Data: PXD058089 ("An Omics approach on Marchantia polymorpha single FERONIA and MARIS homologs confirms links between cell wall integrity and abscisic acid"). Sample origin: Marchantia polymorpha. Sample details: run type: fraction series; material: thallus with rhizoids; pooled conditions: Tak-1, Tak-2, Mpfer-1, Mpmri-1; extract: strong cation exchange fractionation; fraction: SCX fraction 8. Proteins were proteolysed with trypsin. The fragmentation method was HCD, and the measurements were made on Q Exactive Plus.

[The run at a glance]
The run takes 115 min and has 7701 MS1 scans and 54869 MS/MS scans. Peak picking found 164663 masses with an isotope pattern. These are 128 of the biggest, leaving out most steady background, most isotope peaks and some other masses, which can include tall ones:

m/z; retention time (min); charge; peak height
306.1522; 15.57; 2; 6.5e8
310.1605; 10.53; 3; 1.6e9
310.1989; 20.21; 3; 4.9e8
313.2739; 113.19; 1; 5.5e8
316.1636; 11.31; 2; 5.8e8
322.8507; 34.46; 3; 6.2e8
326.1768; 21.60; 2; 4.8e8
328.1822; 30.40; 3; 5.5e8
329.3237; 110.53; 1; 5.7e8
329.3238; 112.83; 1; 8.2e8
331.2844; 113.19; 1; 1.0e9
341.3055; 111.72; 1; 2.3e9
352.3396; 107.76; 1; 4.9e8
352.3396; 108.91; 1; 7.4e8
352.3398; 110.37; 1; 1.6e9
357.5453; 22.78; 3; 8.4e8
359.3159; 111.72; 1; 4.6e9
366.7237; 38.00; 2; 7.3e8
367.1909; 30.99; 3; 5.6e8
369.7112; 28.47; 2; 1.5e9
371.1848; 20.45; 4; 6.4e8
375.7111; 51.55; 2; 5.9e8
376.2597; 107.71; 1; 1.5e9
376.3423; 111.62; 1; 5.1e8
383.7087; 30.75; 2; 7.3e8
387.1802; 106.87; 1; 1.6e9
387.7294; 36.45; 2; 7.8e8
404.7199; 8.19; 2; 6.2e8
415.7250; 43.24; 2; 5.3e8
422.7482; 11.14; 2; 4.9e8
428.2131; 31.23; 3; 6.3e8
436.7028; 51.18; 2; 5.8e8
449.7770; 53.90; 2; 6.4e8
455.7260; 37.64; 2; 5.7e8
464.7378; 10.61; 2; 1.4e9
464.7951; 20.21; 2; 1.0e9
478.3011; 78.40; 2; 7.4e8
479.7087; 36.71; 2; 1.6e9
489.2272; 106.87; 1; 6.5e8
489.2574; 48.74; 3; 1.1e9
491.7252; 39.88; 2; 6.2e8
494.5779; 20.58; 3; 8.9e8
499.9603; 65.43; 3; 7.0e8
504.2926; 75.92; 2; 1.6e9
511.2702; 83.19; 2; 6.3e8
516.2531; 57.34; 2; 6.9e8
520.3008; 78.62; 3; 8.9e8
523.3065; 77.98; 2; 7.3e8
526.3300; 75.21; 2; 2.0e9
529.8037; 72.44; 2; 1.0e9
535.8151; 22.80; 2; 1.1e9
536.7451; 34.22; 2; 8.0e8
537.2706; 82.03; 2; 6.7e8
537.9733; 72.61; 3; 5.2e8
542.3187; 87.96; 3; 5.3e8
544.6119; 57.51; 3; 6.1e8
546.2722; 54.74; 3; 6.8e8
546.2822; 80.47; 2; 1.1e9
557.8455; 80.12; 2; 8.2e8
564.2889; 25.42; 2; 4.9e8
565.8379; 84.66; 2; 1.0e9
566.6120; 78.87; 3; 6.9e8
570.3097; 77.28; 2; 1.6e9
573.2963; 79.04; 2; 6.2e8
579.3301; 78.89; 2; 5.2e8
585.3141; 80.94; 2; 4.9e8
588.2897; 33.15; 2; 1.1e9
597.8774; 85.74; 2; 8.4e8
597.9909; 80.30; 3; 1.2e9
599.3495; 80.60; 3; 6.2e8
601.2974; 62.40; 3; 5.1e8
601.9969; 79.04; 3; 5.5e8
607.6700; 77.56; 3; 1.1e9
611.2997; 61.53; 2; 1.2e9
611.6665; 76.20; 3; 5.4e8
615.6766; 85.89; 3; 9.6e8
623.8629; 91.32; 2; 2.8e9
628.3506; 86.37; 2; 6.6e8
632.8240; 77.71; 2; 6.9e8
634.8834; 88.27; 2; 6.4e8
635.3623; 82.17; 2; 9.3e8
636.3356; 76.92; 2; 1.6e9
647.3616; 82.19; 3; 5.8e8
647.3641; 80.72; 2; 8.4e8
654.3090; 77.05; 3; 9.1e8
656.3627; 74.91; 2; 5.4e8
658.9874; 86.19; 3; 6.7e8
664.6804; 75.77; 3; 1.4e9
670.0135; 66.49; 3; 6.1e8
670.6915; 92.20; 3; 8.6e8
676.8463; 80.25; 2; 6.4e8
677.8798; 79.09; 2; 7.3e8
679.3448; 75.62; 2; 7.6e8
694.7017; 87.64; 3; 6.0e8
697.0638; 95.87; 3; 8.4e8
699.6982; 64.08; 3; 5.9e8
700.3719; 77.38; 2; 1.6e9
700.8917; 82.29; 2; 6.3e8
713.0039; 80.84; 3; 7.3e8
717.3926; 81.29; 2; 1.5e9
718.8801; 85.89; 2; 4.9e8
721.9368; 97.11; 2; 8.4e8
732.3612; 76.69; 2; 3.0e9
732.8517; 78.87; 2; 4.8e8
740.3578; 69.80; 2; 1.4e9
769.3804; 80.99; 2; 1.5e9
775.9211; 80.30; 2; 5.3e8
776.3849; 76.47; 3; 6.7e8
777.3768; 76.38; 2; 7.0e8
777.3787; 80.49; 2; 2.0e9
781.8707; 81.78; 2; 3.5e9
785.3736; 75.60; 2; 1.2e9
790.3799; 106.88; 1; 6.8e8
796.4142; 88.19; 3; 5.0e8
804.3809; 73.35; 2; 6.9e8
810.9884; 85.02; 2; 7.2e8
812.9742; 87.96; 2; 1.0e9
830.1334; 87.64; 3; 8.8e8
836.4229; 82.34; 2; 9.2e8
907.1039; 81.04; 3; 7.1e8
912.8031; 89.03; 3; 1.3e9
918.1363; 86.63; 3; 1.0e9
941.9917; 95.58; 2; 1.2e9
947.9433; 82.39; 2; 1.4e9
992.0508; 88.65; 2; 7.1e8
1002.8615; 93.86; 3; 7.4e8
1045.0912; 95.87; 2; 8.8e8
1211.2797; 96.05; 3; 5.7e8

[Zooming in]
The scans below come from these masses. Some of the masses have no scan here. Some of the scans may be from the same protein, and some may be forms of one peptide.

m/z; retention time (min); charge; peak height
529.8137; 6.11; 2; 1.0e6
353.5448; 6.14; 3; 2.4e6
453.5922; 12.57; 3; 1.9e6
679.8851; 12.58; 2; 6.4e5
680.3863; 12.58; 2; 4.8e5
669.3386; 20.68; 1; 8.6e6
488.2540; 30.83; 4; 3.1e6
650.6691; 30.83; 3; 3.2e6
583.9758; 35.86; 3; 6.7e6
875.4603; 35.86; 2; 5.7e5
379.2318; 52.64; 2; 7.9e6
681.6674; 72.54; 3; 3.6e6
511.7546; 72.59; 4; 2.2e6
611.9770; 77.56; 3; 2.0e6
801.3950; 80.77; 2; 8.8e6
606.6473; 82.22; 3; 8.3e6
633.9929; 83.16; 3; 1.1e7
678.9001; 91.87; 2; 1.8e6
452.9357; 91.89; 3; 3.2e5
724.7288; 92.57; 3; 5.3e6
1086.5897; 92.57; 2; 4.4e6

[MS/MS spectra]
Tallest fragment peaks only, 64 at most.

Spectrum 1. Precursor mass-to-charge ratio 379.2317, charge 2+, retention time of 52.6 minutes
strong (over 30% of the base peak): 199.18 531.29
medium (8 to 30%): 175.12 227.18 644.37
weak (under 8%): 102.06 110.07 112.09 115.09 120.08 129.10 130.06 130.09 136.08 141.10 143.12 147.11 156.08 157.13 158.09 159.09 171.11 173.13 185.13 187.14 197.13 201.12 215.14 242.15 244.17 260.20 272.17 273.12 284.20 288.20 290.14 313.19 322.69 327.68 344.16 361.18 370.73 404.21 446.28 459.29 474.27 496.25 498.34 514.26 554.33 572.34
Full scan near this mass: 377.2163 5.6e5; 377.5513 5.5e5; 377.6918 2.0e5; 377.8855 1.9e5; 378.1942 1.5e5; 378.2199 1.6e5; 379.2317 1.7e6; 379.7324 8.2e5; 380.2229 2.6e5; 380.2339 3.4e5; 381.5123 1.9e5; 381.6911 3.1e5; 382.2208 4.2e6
Best hit: LLGLADR
Chance of being right: 99%
Source protein: Clp R domain-containing protein (AXG93_4368s1120, A0A176VZ33)
Fragment ions: immonium R-NH3 (112.09), internal LG-CO (143.12), internal LA-CO (157.13), y1-NH3 (158.09), internal LG (171.11), y1 (175.12), internal LA (185.13), a2 (199.18), b2 (227.18), internal GLA (242.15), y2-NH3 (273.12), b3 (284.20), y2 (290.14), y6++ (322.69), y3-NH3 (344.16), y3 (361.18), y4 (474.27), y5-NH3 (514.26), y5 (531.29), y6 (644.37)

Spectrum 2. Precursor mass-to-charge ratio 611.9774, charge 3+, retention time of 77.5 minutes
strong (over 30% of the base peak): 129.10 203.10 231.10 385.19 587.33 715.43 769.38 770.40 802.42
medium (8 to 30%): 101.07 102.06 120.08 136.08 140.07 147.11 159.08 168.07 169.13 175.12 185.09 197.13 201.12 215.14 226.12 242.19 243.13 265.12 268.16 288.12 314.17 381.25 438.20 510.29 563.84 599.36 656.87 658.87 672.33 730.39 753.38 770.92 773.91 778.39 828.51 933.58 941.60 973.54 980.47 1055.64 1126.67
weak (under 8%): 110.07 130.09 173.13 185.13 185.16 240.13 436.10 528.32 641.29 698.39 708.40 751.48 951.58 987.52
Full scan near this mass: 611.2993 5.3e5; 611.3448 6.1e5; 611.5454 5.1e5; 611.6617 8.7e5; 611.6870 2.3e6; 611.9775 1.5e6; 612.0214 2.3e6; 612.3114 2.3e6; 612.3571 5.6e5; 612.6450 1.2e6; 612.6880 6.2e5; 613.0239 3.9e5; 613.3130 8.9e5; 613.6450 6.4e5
Best hit: TEGSM(+15.99)DAANLLKPMLAR
Chance of being right: 99%
Source protein: Clp R domain-containing protein (AXG93_4368s1120, A0A176VZ33)
Fragment ions: immonium E (102.06), y1 (175.12), a2 (203.10), b2 (231.10), b3 (288.12), y9++ (528.32), y10++ (563.84), y5 (587.33), y11++ (599.36), y12++ (656.87), y13-CH4SO++ (698.39), y6 (715.43), y13++ (730.39), y14++ (773.91), y15++ (802.42), y7 (828.51), y8 (941.60), y9 (1055.64), y10 (1126.67)

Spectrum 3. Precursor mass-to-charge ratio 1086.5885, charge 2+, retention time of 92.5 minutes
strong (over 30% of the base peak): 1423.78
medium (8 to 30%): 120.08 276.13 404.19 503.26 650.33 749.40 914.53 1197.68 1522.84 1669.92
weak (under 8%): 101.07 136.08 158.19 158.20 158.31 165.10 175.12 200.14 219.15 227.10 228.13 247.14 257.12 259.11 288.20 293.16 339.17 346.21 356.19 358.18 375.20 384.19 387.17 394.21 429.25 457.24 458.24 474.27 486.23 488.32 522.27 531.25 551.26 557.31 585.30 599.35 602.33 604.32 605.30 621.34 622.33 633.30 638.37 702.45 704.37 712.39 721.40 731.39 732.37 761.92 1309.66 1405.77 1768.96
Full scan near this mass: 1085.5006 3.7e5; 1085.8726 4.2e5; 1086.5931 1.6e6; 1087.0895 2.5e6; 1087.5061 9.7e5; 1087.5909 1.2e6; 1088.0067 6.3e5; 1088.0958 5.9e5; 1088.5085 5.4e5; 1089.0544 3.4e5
Best hit: FQQVFVPEPSVPDTISILR
Chance of being right: 99%
Source protein: Clp R domain-containing protein (AXG93_4368s1120, A0A176VZ33)
Fragment ions: immonium Q (101.07), immonium F (120.08), y1 (175.12), internal QV-CO (200.14), internal VF-CO (219.15), internal PE (227.10), internal QV (228.13), internal VF (247.14), internal QQ (257.12), b2-NH3 (259.11), b2 (276.13), y2 (288.20), internal VFV (346.21), internal QQV (356.19), internal QVF (375.20), b3-NH3 (387.17), b3 (404.19), internal QVFV (474.27), b4-NH3 (486.23), y4 (488.32), b4 (503.26), y11++ (599.35), a5 (622.33), b5-NH3 (633.30), b5 (650.33), y6 (702.45), y13++ (712.39), a6 (721.40), b6-NH3 (732.37), b6 (749.40), y14++ (761.92), y8 (914.53), y11 (1197.68), y13-H2O (1405.77), y13 (1423.78), y14 (1522.84), y15 (1669.92)

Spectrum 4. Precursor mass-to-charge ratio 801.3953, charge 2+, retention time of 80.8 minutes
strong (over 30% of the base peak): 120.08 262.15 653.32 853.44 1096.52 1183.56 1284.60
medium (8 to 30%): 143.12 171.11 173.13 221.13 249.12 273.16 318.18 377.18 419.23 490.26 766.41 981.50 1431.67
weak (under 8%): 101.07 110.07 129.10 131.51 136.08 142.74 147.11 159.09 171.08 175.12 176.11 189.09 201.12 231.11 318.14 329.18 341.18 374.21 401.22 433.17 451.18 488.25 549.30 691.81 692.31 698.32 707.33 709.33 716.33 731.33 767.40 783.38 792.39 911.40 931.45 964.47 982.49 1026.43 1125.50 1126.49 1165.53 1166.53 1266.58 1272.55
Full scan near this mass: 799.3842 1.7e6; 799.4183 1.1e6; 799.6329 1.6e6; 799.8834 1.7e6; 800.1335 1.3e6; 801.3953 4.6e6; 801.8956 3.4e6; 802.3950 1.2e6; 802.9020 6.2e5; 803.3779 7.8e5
Best hit: GLFTSDQSLYLDSR
Chance of being right: 99%
Source protein: Peroxidase (AXG93_4698s1150, A0A176VKJ0)
Fragment ions: immonium Q (101.07), immonium F (120.08), immonium Y (136.08), a2 (143.12), internal TS-H2O (171.08), b2 (171.11), internal SL-CO (173.13), y1 (175.12), internal TS (189.09), internal SL (201.12), internal FT-CO (221.13), internal FT-H2O (231.11), internal FT (249.12), y2 (262.15), b3 (318.18), internal QSL (329.18), y3 (377.18), b4-H2O (401.22), b4 (419.23), internal FTSD (451.18), b5-H2O (488.25), y4 (490.26), y5 (653.32), y12-H2O++ (707.33), y12++ (716.33), b7-H2O (731.33), y6 (766.41), parent-H2O++ (792.39), y7 (853.44), b9-H2O (931.45), y8-NH3 (964.47), y8 (981.50), y9 (1096.52), y10-NH3 (1166.53), y10 (1183.56), y11 (1284.60), y12 (1431.67)

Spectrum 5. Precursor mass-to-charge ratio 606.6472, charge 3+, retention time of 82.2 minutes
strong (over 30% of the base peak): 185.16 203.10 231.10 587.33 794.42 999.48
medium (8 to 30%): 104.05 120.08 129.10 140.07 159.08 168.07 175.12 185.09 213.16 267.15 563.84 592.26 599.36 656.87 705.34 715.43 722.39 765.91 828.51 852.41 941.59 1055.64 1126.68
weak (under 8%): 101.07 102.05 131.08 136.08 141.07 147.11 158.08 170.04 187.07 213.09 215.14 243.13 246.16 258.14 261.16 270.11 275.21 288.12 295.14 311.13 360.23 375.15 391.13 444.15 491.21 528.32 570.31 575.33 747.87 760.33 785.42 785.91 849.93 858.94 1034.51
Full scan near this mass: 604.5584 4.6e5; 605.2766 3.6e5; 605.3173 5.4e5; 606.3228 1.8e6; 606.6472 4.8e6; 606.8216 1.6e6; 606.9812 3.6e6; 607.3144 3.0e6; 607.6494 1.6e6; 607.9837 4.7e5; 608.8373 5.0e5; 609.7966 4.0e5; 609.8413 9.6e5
Compared with scan 2, the neutral mass is about 15.99 Da lighter. The peaks in common include scan 2's y7, y8, y9, y9++, y10, y10++, y11++ and y12++. Shifted by that mass, divided by the ion's charge: that scan's y13++ to 722.39, y14++ to 765.91, y15++ to 794.42.
Best hit: TEGSMDAANLLKPMLAR
Chance of being right: 99%
Source protein: Clp R domain-containing protein (AXG93_4368s1120, A0A176VZ33)
Fragment ions: immonium E (102.05), immonium M (104.05), internal EG-CO (159.08), y1 (175.12), internal EG (187.07), a2 (203.10), b2-H2O (213.09), b2 (231.10), y2 (246.16), b3-H2O (270.11), b3 (288.12), b4 (375.15), internal GSMD (391.13), y9++ (528.32), y10++ (563.84), y5-NH3 (570.31), y5 (587.33), y11++ (599.36), y12++ (656.87), y6 (715.43), y13++ (722.39), y14++ (765.91), y15-H2O++ (785.42), y15-NH3++ (785.91), y15++ (794.42), y7 (828.51), y16-H2O++ (849.93), y16++ (858.94), y8 (941.59), y9 (1055.64), y10 (1126.68)

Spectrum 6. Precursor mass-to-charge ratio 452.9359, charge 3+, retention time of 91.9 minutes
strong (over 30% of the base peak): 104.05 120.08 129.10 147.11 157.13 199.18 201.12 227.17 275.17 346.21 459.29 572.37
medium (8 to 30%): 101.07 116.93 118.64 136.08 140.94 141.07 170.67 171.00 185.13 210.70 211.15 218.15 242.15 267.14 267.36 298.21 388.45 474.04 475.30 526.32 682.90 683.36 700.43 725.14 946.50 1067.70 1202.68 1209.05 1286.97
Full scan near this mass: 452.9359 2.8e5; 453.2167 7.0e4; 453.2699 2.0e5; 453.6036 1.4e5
Best hit: LIALDMGALIAGAK
Chance of being right: 99%
Source protein: Clp R domain-containing protein (AXG93_4368s1120, A0A176VZ33)
Fragment ions: immonium M (104.05), y1-H2O (129.10), y1 (147.11), internal IA-CO (157.13), internal IA (185.13), a2 (199.18), y2-NH3 (201.12), y2 (218.15), b2 (227.17), internal GAL (242.15), y3 (275.17), b3 (298.21), y4 (346.21), y5 (459.29), b5 (526.32), y6 (572.37), y8 (700.43), y10 (946.50)

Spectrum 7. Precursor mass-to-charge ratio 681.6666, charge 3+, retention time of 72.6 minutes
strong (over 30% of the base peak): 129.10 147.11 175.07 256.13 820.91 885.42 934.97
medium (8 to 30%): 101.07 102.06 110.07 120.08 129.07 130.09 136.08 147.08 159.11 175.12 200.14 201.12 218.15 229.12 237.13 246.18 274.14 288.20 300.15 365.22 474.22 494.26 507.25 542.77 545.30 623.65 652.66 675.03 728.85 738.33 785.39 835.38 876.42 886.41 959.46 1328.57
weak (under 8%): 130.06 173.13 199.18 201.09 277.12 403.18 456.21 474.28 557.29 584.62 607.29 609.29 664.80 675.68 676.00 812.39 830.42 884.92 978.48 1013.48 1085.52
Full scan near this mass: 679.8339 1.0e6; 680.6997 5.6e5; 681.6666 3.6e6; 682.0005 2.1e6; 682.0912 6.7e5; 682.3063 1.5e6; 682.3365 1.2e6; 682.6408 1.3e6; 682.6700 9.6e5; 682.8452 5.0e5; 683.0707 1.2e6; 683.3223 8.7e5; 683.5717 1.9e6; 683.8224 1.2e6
Best hit: SSVEALKDEAKFEDEFAK
Chance of being right: 99%
Source protein: Peroxidase (AXG93_4698s1150, A0A176VKJ0)
Fragment ions: immonium E (102.06), immonium F (120.08), y1-H2O (129.10), y1-NH3 (130.09), a2 (147.08), y1 (147.11), b2 (175.07), y2-H2O (200.14), internal EA (201.09), y2-NH3 (201.12), y2 (218.15), internal VE (229.12), b3-H2O (256.13), b3 (274.14), internal FE (277.12), internal VEA (300.15), y3 (365.22), b4 (403.18), b5-H2O (456.21), b5 (474.22), y4 (494.26), y8++ (507.25), y9++ (542.77), y10++ (607.29), y5 (609.29), y16+++ (623.65), y17+++ (652.66), y11++ (664.80), parent-NH3+++ (676.00), y12++ (728.85), y6 (738.33), y13++ (785.39), y14-NH3++ (812.39), y14++ (820.91), b8 (830.42), y15-H2O++ (876.42), y15++ (885.42), y16++ (934.97), b9 (959.46), y17++ (978.48), y8 (1013.48)

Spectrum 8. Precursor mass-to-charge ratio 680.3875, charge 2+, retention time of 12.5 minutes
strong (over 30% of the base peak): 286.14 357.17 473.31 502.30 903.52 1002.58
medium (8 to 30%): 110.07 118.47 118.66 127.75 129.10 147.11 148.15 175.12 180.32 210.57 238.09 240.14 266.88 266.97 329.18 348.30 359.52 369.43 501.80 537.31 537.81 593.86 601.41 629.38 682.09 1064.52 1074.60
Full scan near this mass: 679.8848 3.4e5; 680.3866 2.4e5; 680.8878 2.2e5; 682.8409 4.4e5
Best hit: GDLAVSSQKPTKK picked at isotope +1
Chance of being right: 99%
Source protein: Uncharacterized protein (AXG93_1054s1010, A0A176WME4)
Fragment ions: y1-H2O (129.10), y1 (147.11), b3 (286.14), b4 (357.17), y4 (473.31), y9++ (501.80), y10++ (537.31), y10++ M+1 (537.81), y11++ (593.86), y5 (601.41), y8 (903.52), y9 (1002.58)

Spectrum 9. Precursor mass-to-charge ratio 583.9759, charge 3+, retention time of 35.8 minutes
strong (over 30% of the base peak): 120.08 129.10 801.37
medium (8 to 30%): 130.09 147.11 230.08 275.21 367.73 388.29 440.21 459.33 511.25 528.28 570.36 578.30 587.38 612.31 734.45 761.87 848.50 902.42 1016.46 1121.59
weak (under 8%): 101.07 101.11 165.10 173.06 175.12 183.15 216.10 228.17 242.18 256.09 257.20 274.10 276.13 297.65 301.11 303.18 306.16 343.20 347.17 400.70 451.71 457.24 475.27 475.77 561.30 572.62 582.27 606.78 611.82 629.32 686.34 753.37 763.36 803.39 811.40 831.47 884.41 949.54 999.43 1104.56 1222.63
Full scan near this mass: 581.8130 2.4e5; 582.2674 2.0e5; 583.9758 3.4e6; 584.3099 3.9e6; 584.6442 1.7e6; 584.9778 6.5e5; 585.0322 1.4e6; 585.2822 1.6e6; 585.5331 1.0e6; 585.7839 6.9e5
Best hit: KVDNATGDTNFQALKK
Chance of being right: 99%
Source protein: Clp R domain-containing protein (AXG93_4368s1120, A0A176VZ33)
Fragment ions: immonium Q (101.07), a1 (101.11), immonium F (120.08), y1-H2O (129.10), y1-NH3 (130.09), y1 (147.11), internal GD (173.06), internal TN (216.10), b2 (228.17), internal DN (230.08), internal LK (242.18), internal TGD-H2O (256.09), y2-H2O (257.20), internal TGD (274.10), y2 (275.21), internal FQ (276.13), internal DNA (301.11), b6-H2O++ (306.16), b3 (343.20), internal FQA (347.17), y6++ (367.73), y3 (388.29), b4-NH3 (440.21), b9++ (451.71), b4 (457.24), y4 (459.33), y8++ (475.27), y8++ M+1 (475.77), b5-NH3 (511.25), b5 (528.28), y10++ (561.30), y5-NH3 (570.36), parent-NH3+++ (578.30), b11++ (582.27), y5 (587.38), y11++ (611.82), b6 (629.32), b7 (686.34), y6 (734.45), y14-NH3++ (753.37), y14++ (761.87), b8 (801.37), y15++ (811.40), y7-NH3 (831.47), y7 (848.50), b9-H2O (884.41), b9 (902.42), y8 (949.54), b10-NH3 (999.43), b10 (1016.46), y10-NH3 (1104.56), y10 (1121.59), y11 (1222.63)

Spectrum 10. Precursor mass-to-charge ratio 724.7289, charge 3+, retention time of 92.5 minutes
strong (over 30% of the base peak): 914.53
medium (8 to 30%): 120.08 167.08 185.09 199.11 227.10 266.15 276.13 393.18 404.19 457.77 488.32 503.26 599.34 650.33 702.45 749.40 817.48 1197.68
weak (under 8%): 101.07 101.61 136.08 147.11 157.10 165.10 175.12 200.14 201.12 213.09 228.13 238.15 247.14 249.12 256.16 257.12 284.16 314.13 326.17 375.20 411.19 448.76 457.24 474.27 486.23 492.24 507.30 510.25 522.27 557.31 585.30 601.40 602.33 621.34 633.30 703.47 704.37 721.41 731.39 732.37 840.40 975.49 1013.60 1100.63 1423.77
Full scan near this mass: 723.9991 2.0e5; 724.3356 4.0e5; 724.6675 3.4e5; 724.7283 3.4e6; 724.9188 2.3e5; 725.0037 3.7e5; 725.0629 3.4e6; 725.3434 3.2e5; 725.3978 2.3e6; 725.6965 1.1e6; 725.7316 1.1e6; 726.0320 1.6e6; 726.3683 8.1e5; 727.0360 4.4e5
The same neutral mass as scan 3, at another charge and at about the same time. Recurring here: that scan's b6, y1, y4, y6, y8, y11, y11++ and y13.
Best hit: FQQVFVPEPSVPDTISILR
Chance of being right: 99%
Source protein: Clp R domain-containing protein (AXG93_4368s1120, A0A176VZ33)
Fragment ions: immonium Q (101.07), immonium F (120.08), internal PS-CO (157.10), internal PS-H2O (167.08), y1 (175.12), internal PS (185.09), internal PE-CO (199.11), internal QV-CO (200.14), internal IS (201.12), internal PD (213.09), internal PE (227.10), internal QV (228.13), internal VF (247.14), internal QQ (257.12), internal PSV-H2O (266.15), b2 (276.13), internal PSV (284.16), internal EPS (314.13), internal VPE (326.17), internal QVF (375.20), b3 (404.19), internal PEPS (411.19), y8-H2O++ (448.76), y8++ (457.77), internal QVFV (474.27), b4-NH3 (486.23), y4 (488.32), b4 (503.26), y9++ (507.30), internal PEPSV (510.25), y11++ (599.34), y5 (601.40), b5-NH3 (633.30), b5 (650.33), y6 (702.45), a6 (721.41), b6-H2O (731.39), b6-NH3 (732.37), b6 (749.40), y7 (817.48), y8 (914.53), b8 (975.49), y9 (1013.60), y10 (1100.63), y11 (1197.68), y13 (1423.77)

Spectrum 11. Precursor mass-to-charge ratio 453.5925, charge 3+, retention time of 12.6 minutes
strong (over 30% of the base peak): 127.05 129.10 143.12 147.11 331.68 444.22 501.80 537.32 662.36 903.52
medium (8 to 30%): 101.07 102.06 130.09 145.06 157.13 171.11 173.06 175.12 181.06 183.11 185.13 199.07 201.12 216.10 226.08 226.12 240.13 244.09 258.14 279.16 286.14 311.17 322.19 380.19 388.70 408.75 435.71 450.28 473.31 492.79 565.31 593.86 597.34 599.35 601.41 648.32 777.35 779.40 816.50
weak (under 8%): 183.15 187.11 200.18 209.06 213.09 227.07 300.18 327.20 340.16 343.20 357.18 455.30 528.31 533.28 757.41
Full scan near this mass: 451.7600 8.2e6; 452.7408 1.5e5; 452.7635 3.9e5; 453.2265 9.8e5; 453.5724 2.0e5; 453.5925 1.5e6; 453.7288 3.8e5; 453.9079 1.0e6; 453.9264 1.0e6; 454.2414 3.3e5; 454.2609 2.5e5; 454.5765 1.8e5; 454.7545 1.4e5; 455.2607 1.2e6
Best hit: GDLAVSSQKPTKK
Chance of being right: 99%
Source protein: Uncharacterized protein (AXG93_1054s1010, A0A176WME4)
Fragment ions: immonium Q (101.07), y1-H2O (129.10), y1-NH3 (130.09), a2 (145.06), y1 (147.11), b2 (173.06), a3 (258.14), b3 (286.14), internal KPT (327.20), b4 (357.18), y7++ (408.75), y4-H2O (455.30), y4 (473.31), y9-H2O++ (492.79), y9++ (501.80), y10-H2O++ (528.31), y10++ (537.32), y11++ (593.86), y5 (601.41), y7 (816.50), y8 (903.52)

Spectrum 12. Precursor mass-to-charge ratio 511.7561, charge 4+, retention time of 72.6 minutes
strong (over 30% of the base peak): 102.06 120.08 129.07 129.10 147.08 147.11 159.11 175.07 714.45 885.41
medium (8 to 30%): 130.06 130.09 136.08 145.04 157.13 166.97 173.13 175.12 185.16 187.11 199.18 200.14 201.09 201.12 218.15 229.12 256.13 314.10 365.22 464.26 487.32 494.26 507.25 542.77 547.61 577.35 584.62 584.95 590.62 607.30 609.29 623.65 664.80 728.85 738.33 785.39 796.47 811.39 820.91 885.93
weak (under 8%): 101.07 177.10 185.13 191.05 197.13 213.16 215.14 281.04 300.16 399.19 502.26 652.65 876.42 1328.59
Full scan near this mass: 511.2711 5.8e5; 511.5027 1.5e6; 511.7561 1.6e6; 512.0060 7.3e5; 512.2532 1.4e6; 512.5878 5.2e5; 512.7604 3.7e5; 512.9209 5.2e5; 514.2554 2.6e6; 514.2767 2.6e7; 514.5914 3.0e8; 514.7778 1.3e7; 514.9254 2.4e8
Best hit: SSVEALKDEAKFEDEFAK picked at isotope +1
Chance of being right: 99%
Source protein: Peroxidase (AXG93_4698s1150, A0A176VKJ0)
Fragment ions: immonium E (102.06), immonium F (120.08), y1-H2O (129.10), y1-NH3 (130.09), a2 (147.08), y1 (147.11), internal AL-CO (157.13), internal SV-CO (159.11), b2 (175.07), internal AL (185.13), internal SV (187.11), y2-H2O (200.14), internal EA (201.09), y2-NH3 (201.12), y2 (218.15), internal VE (229.12), b3-H2O (256.13), internal VEA (300.16), y3 (365.22), y4 (494.26), y8++ (507.25), y9++ (542.77), y14+++ (547.61), y15+++ (590.62), y5 (609.29), y16+++ (623.65), y17+++ (652.65), y11++ (664.80), y12++ (728.85), y6 (738.33), y13++ (785.39), y14++ (820.91), y15-H2O++ (876.42), y7 (885.41), y11 (1328.59)

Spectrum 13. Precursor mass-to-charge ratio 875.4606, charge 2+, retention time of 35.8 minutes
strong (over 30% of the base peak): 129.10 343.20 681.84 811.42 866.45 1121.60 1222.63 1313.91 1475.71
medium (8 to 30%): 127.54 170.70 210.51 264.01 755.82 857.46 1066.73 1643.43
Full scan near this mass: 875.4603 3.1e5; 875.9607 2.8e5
Same neutral mass as scan 9, in a different charge state and at about the same time. Shared peaks include that scan's b3, y10, y11 and y15++.
Best hit: KVDNATGDTNFQALKK
Chance of being right: 90%
Source protein: Clp R domain-containing protein (AXG93_4368s1120, A0A176VZ33)
Fragment ions: y1-H2O (129.10), b3 (343.20), y15++ (811.42), parent-H2O++ (866.45), y10 (1121.60), y11 (1222.63), b14 (1475.71)

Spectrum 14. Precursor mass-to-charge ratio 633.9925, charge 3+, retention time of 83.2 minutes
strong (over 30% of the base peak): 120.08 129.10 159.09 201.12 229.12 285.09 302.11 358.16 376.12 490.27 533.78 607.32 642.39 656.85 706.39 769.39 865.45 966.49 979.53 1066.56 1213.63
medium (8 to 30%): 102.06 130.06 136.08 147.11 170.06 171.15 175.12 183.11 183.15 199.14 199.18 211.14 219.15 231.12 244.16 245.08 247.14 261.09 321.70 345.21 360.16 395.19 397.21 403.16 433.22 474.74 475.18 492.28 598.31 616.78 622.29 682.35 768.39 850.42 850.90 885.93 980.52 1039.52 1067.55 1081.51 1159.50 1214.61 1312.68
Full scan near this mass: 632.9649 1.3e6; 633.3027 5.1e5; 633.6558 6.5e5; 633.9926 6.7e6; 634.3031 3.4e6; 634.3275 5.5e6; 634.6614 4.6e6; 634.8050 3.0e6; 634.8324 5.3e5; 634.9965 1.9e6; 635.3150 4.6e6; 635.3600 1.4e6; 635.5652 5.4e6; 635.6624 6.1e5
Best hit: LDEMVVFSPLSHEQLR
Chance of being right: 99%
Source protein: Clp R domain-containing protein (AXG93_4368s1120, A0A176VZ33)
Fragment ions: immonium E (102.06), immonium F (120.08), internal VV-CO (171.15), y1 (175.12), internal PL-CO (183.15), internal VV (199.14), a2 (201.12), internal PL (211.14), internal VF-CO (219.15), b2 (229.12), internal MV (231.12), internal DE (245.08), internal VF (247.14), internal EM (261.09), b3 (358.16), internal EMV (360.16), internal DEM (376.12), y7-NH3++ (433.22), internal DEMV (475.18), y8++ (490.27), y9++ (533.78), y10-H2O++ (598.31), y10++ (607.32), y11++ (656.85), y5 (682.35), y12++ (706.39), y6 (769.39), y7-NH3 (865.45), y8 (979.53), y9 (1066.56), y10 (1213.63), y11 (1312.68)

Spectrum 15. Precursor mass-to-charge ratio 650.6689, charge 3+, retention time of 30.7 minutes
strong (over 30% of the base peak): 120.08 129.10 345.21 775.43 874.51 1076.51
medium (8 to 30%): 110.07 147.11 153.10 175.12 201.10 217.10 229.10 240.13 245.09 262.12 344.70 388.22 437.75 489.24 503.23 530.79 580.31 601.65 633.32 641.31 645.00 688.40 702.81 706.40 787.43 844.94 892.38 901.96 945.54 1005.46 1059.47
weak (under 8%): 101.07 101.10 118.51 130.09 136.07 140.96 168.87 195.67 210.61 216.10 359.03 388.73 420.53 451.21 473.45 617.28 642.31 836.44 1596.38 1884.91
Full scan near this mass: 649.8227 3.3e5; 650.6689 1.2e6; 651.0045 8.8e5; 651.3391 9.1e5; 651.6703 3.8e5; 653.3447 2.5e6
Best hit: FNDTNKGDLAVSSQKPTK
Chance of being right: 99%
Source protein: Uncharacterized protein (AXG93_1054s1010, A0A176WME4)
Fragment ions: immonium Q (101.07), immonium F (120.08), y1-H2O (129.10), y1-NH3 (130.09), y1 (147.11), internal TN (216.10), b2-NH3 (245.09), b2 (262.12), y6++ (344.70), y3 (345.21), y7++ (388.22), y8++ (437.75), b9++ (503.23), y17+++ (601.65), parent-NH3+++ (645.00), y6 (688.40), y7 (775.43), y15++ (787.43), y16-NH3++ (836.44), y16++ (844.94), y8 (874.51), b8 (892.38), y17++ (901.96), y9 (945.54), b9 (1005.46), b10-NH3 (1059.47), b10 (1076.51)

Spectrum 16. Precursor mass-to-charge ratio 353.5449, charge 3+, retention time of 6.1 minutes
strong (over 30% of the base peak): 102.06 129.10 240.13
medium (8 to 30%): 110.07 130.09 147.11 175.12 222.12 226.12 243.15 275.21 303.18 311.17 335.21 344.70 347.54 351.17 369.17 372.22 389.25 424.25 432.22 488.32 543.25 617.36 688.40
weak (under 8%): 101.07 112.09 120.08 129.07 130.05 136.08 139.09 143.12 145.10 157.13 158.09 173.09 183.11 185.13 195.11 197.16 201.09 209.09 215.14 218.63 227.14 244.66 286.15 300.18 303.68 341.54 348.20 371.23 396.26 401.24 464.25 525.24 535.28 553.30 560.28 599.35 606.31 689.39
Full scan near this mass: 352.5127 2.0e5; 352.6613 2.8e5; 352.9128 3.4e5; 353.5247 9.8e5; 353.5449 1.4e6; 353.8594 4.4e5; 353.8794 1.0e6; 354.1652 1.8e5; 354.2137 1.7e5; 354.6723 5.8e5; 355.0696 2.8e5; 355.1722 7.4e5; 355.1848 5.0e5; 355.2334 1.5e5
Best hit: EKLAEVNKK
Chance of being right: 99%
Source protein: Uncharacterized protein (AXG93_1054s1010, A0A176WME4)
Fragment ions: a1 (102.06), y1-H2O (129.10), y1-NH3 (130.09), y1 (147.11), b2-H2O (240.13), y4++ (244.66), y2 (275.21), y5-H2O++ (300.18), y6++ (344.70), parent-H2O+++ (347.54), b3 (371.23), y3-NH3 (372.22), y3 (389.25), y7++ (401.24), b4-H2O (424.25), y4 (488.32), b5-H2O (553.30), y5-H2O (599.35), y5 (617.36), y6 (688.40)

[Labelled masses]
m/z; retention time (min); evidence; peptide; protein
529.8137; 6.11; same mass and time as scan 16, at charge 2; EKLAEVNKK; Uncharacterized protein (A0A176WME4)
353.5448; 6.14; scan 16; EKLAEVNKK; Uncharacterized protein (A0A176WME4)
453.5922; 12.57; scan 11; GDLAVSSQKPTKK; Uncharacterized protein (A0A176WME4)
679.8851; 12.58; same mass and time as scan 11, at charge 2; GDLAVSSQKPTKK; Uncharacterized protein (A0A176WME4)
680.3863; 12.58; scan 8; GDLAVSSQKPTKK picked at isotope +1; Uncharacterized protein (A0A176WME4)
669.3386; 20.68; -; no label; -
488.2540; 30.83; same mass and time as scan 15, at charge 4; FNDTNKGDLAVSSQKPTK; Uncharacterized protein (A0A176WME4)
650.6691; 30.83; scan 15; FNDTNKGDLAVSSQKPTK; Uncharacterized protein (A0A176WME4)
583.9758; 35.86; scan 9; KVDNATGDTNFQALKK; Clp R domain-containing protein (A0A176VZ33)
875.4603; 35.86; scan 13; KVDNATGDTNFQALKK; Clp R domain-containing protein (A0A176VZ33)
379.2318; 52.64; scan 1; LLGLADR; Clp R domain-containing protein (A0A176VZ33)
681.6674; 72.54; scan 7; SSVEALKDEAKFEDEFAK; Peroxidase (A0A176VKJ0)
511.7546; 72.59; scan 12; SSVEALKDEAKFEDEFAK picked at isotope +1; Peroxidase (A0A176VKJ0)
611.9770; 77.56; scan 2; TEGSM(+15.99)DAANLLKPMLAR; Clp R domain-containing protein (A0A176VZ33)
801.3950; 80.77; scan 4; GLFTSDQSLYLDSR; Peroxidase (A0A176VKJ0)
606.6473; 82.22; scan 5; TEGSMDAANLLKPMLAR; Clp R domain-containing protein (A0A176VZ33)
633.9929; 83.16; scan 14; LDEMVVFSPLSHEQLR; Clp R domain-containing protein (A0A176VZ33)
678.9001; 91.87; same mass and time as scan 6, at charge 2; LIALDMGALIAGAK; Clp R domain-containing protein (A0A176VZ33)
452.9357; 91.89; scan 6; LIALDMGALIAGAK; Clp R domain-containing protein (A0A176VZ33)
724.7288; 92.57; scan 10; FQQVFVPEPSVPDTISILR; Clp R domain-containing protein (A0A176VZ33)
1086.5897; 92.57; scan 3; FQQVFVPEPSVPDTISILR; Clp R domain-containing protein (A0A176VZ33)

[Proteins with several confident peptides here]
- Scans 1, 2, 3, 5, 6, 9, 10, 13 and 14: 6 peptides of Clp R domain-containing protein (AXG93_4368s1120, A0A176VZ33). These scans cover residues 151-166, 238-251, 290-306, 334-352, 559-565 and 758-773 of its 913 residues.
- Scans 4, 7 and 12: 2 peptides of Peroxidase (AXG93_4698s1150, A0A176VKJ0). These scans cover residues 263-276 and 279-296 of its 321 residues.
- Scans 8, 11, 15 and 16: 3 peptides of Uncharacterized protein (AXG93_1054s1010, A0A176WME4). These scans cover residues 23-50 of its 368 residues.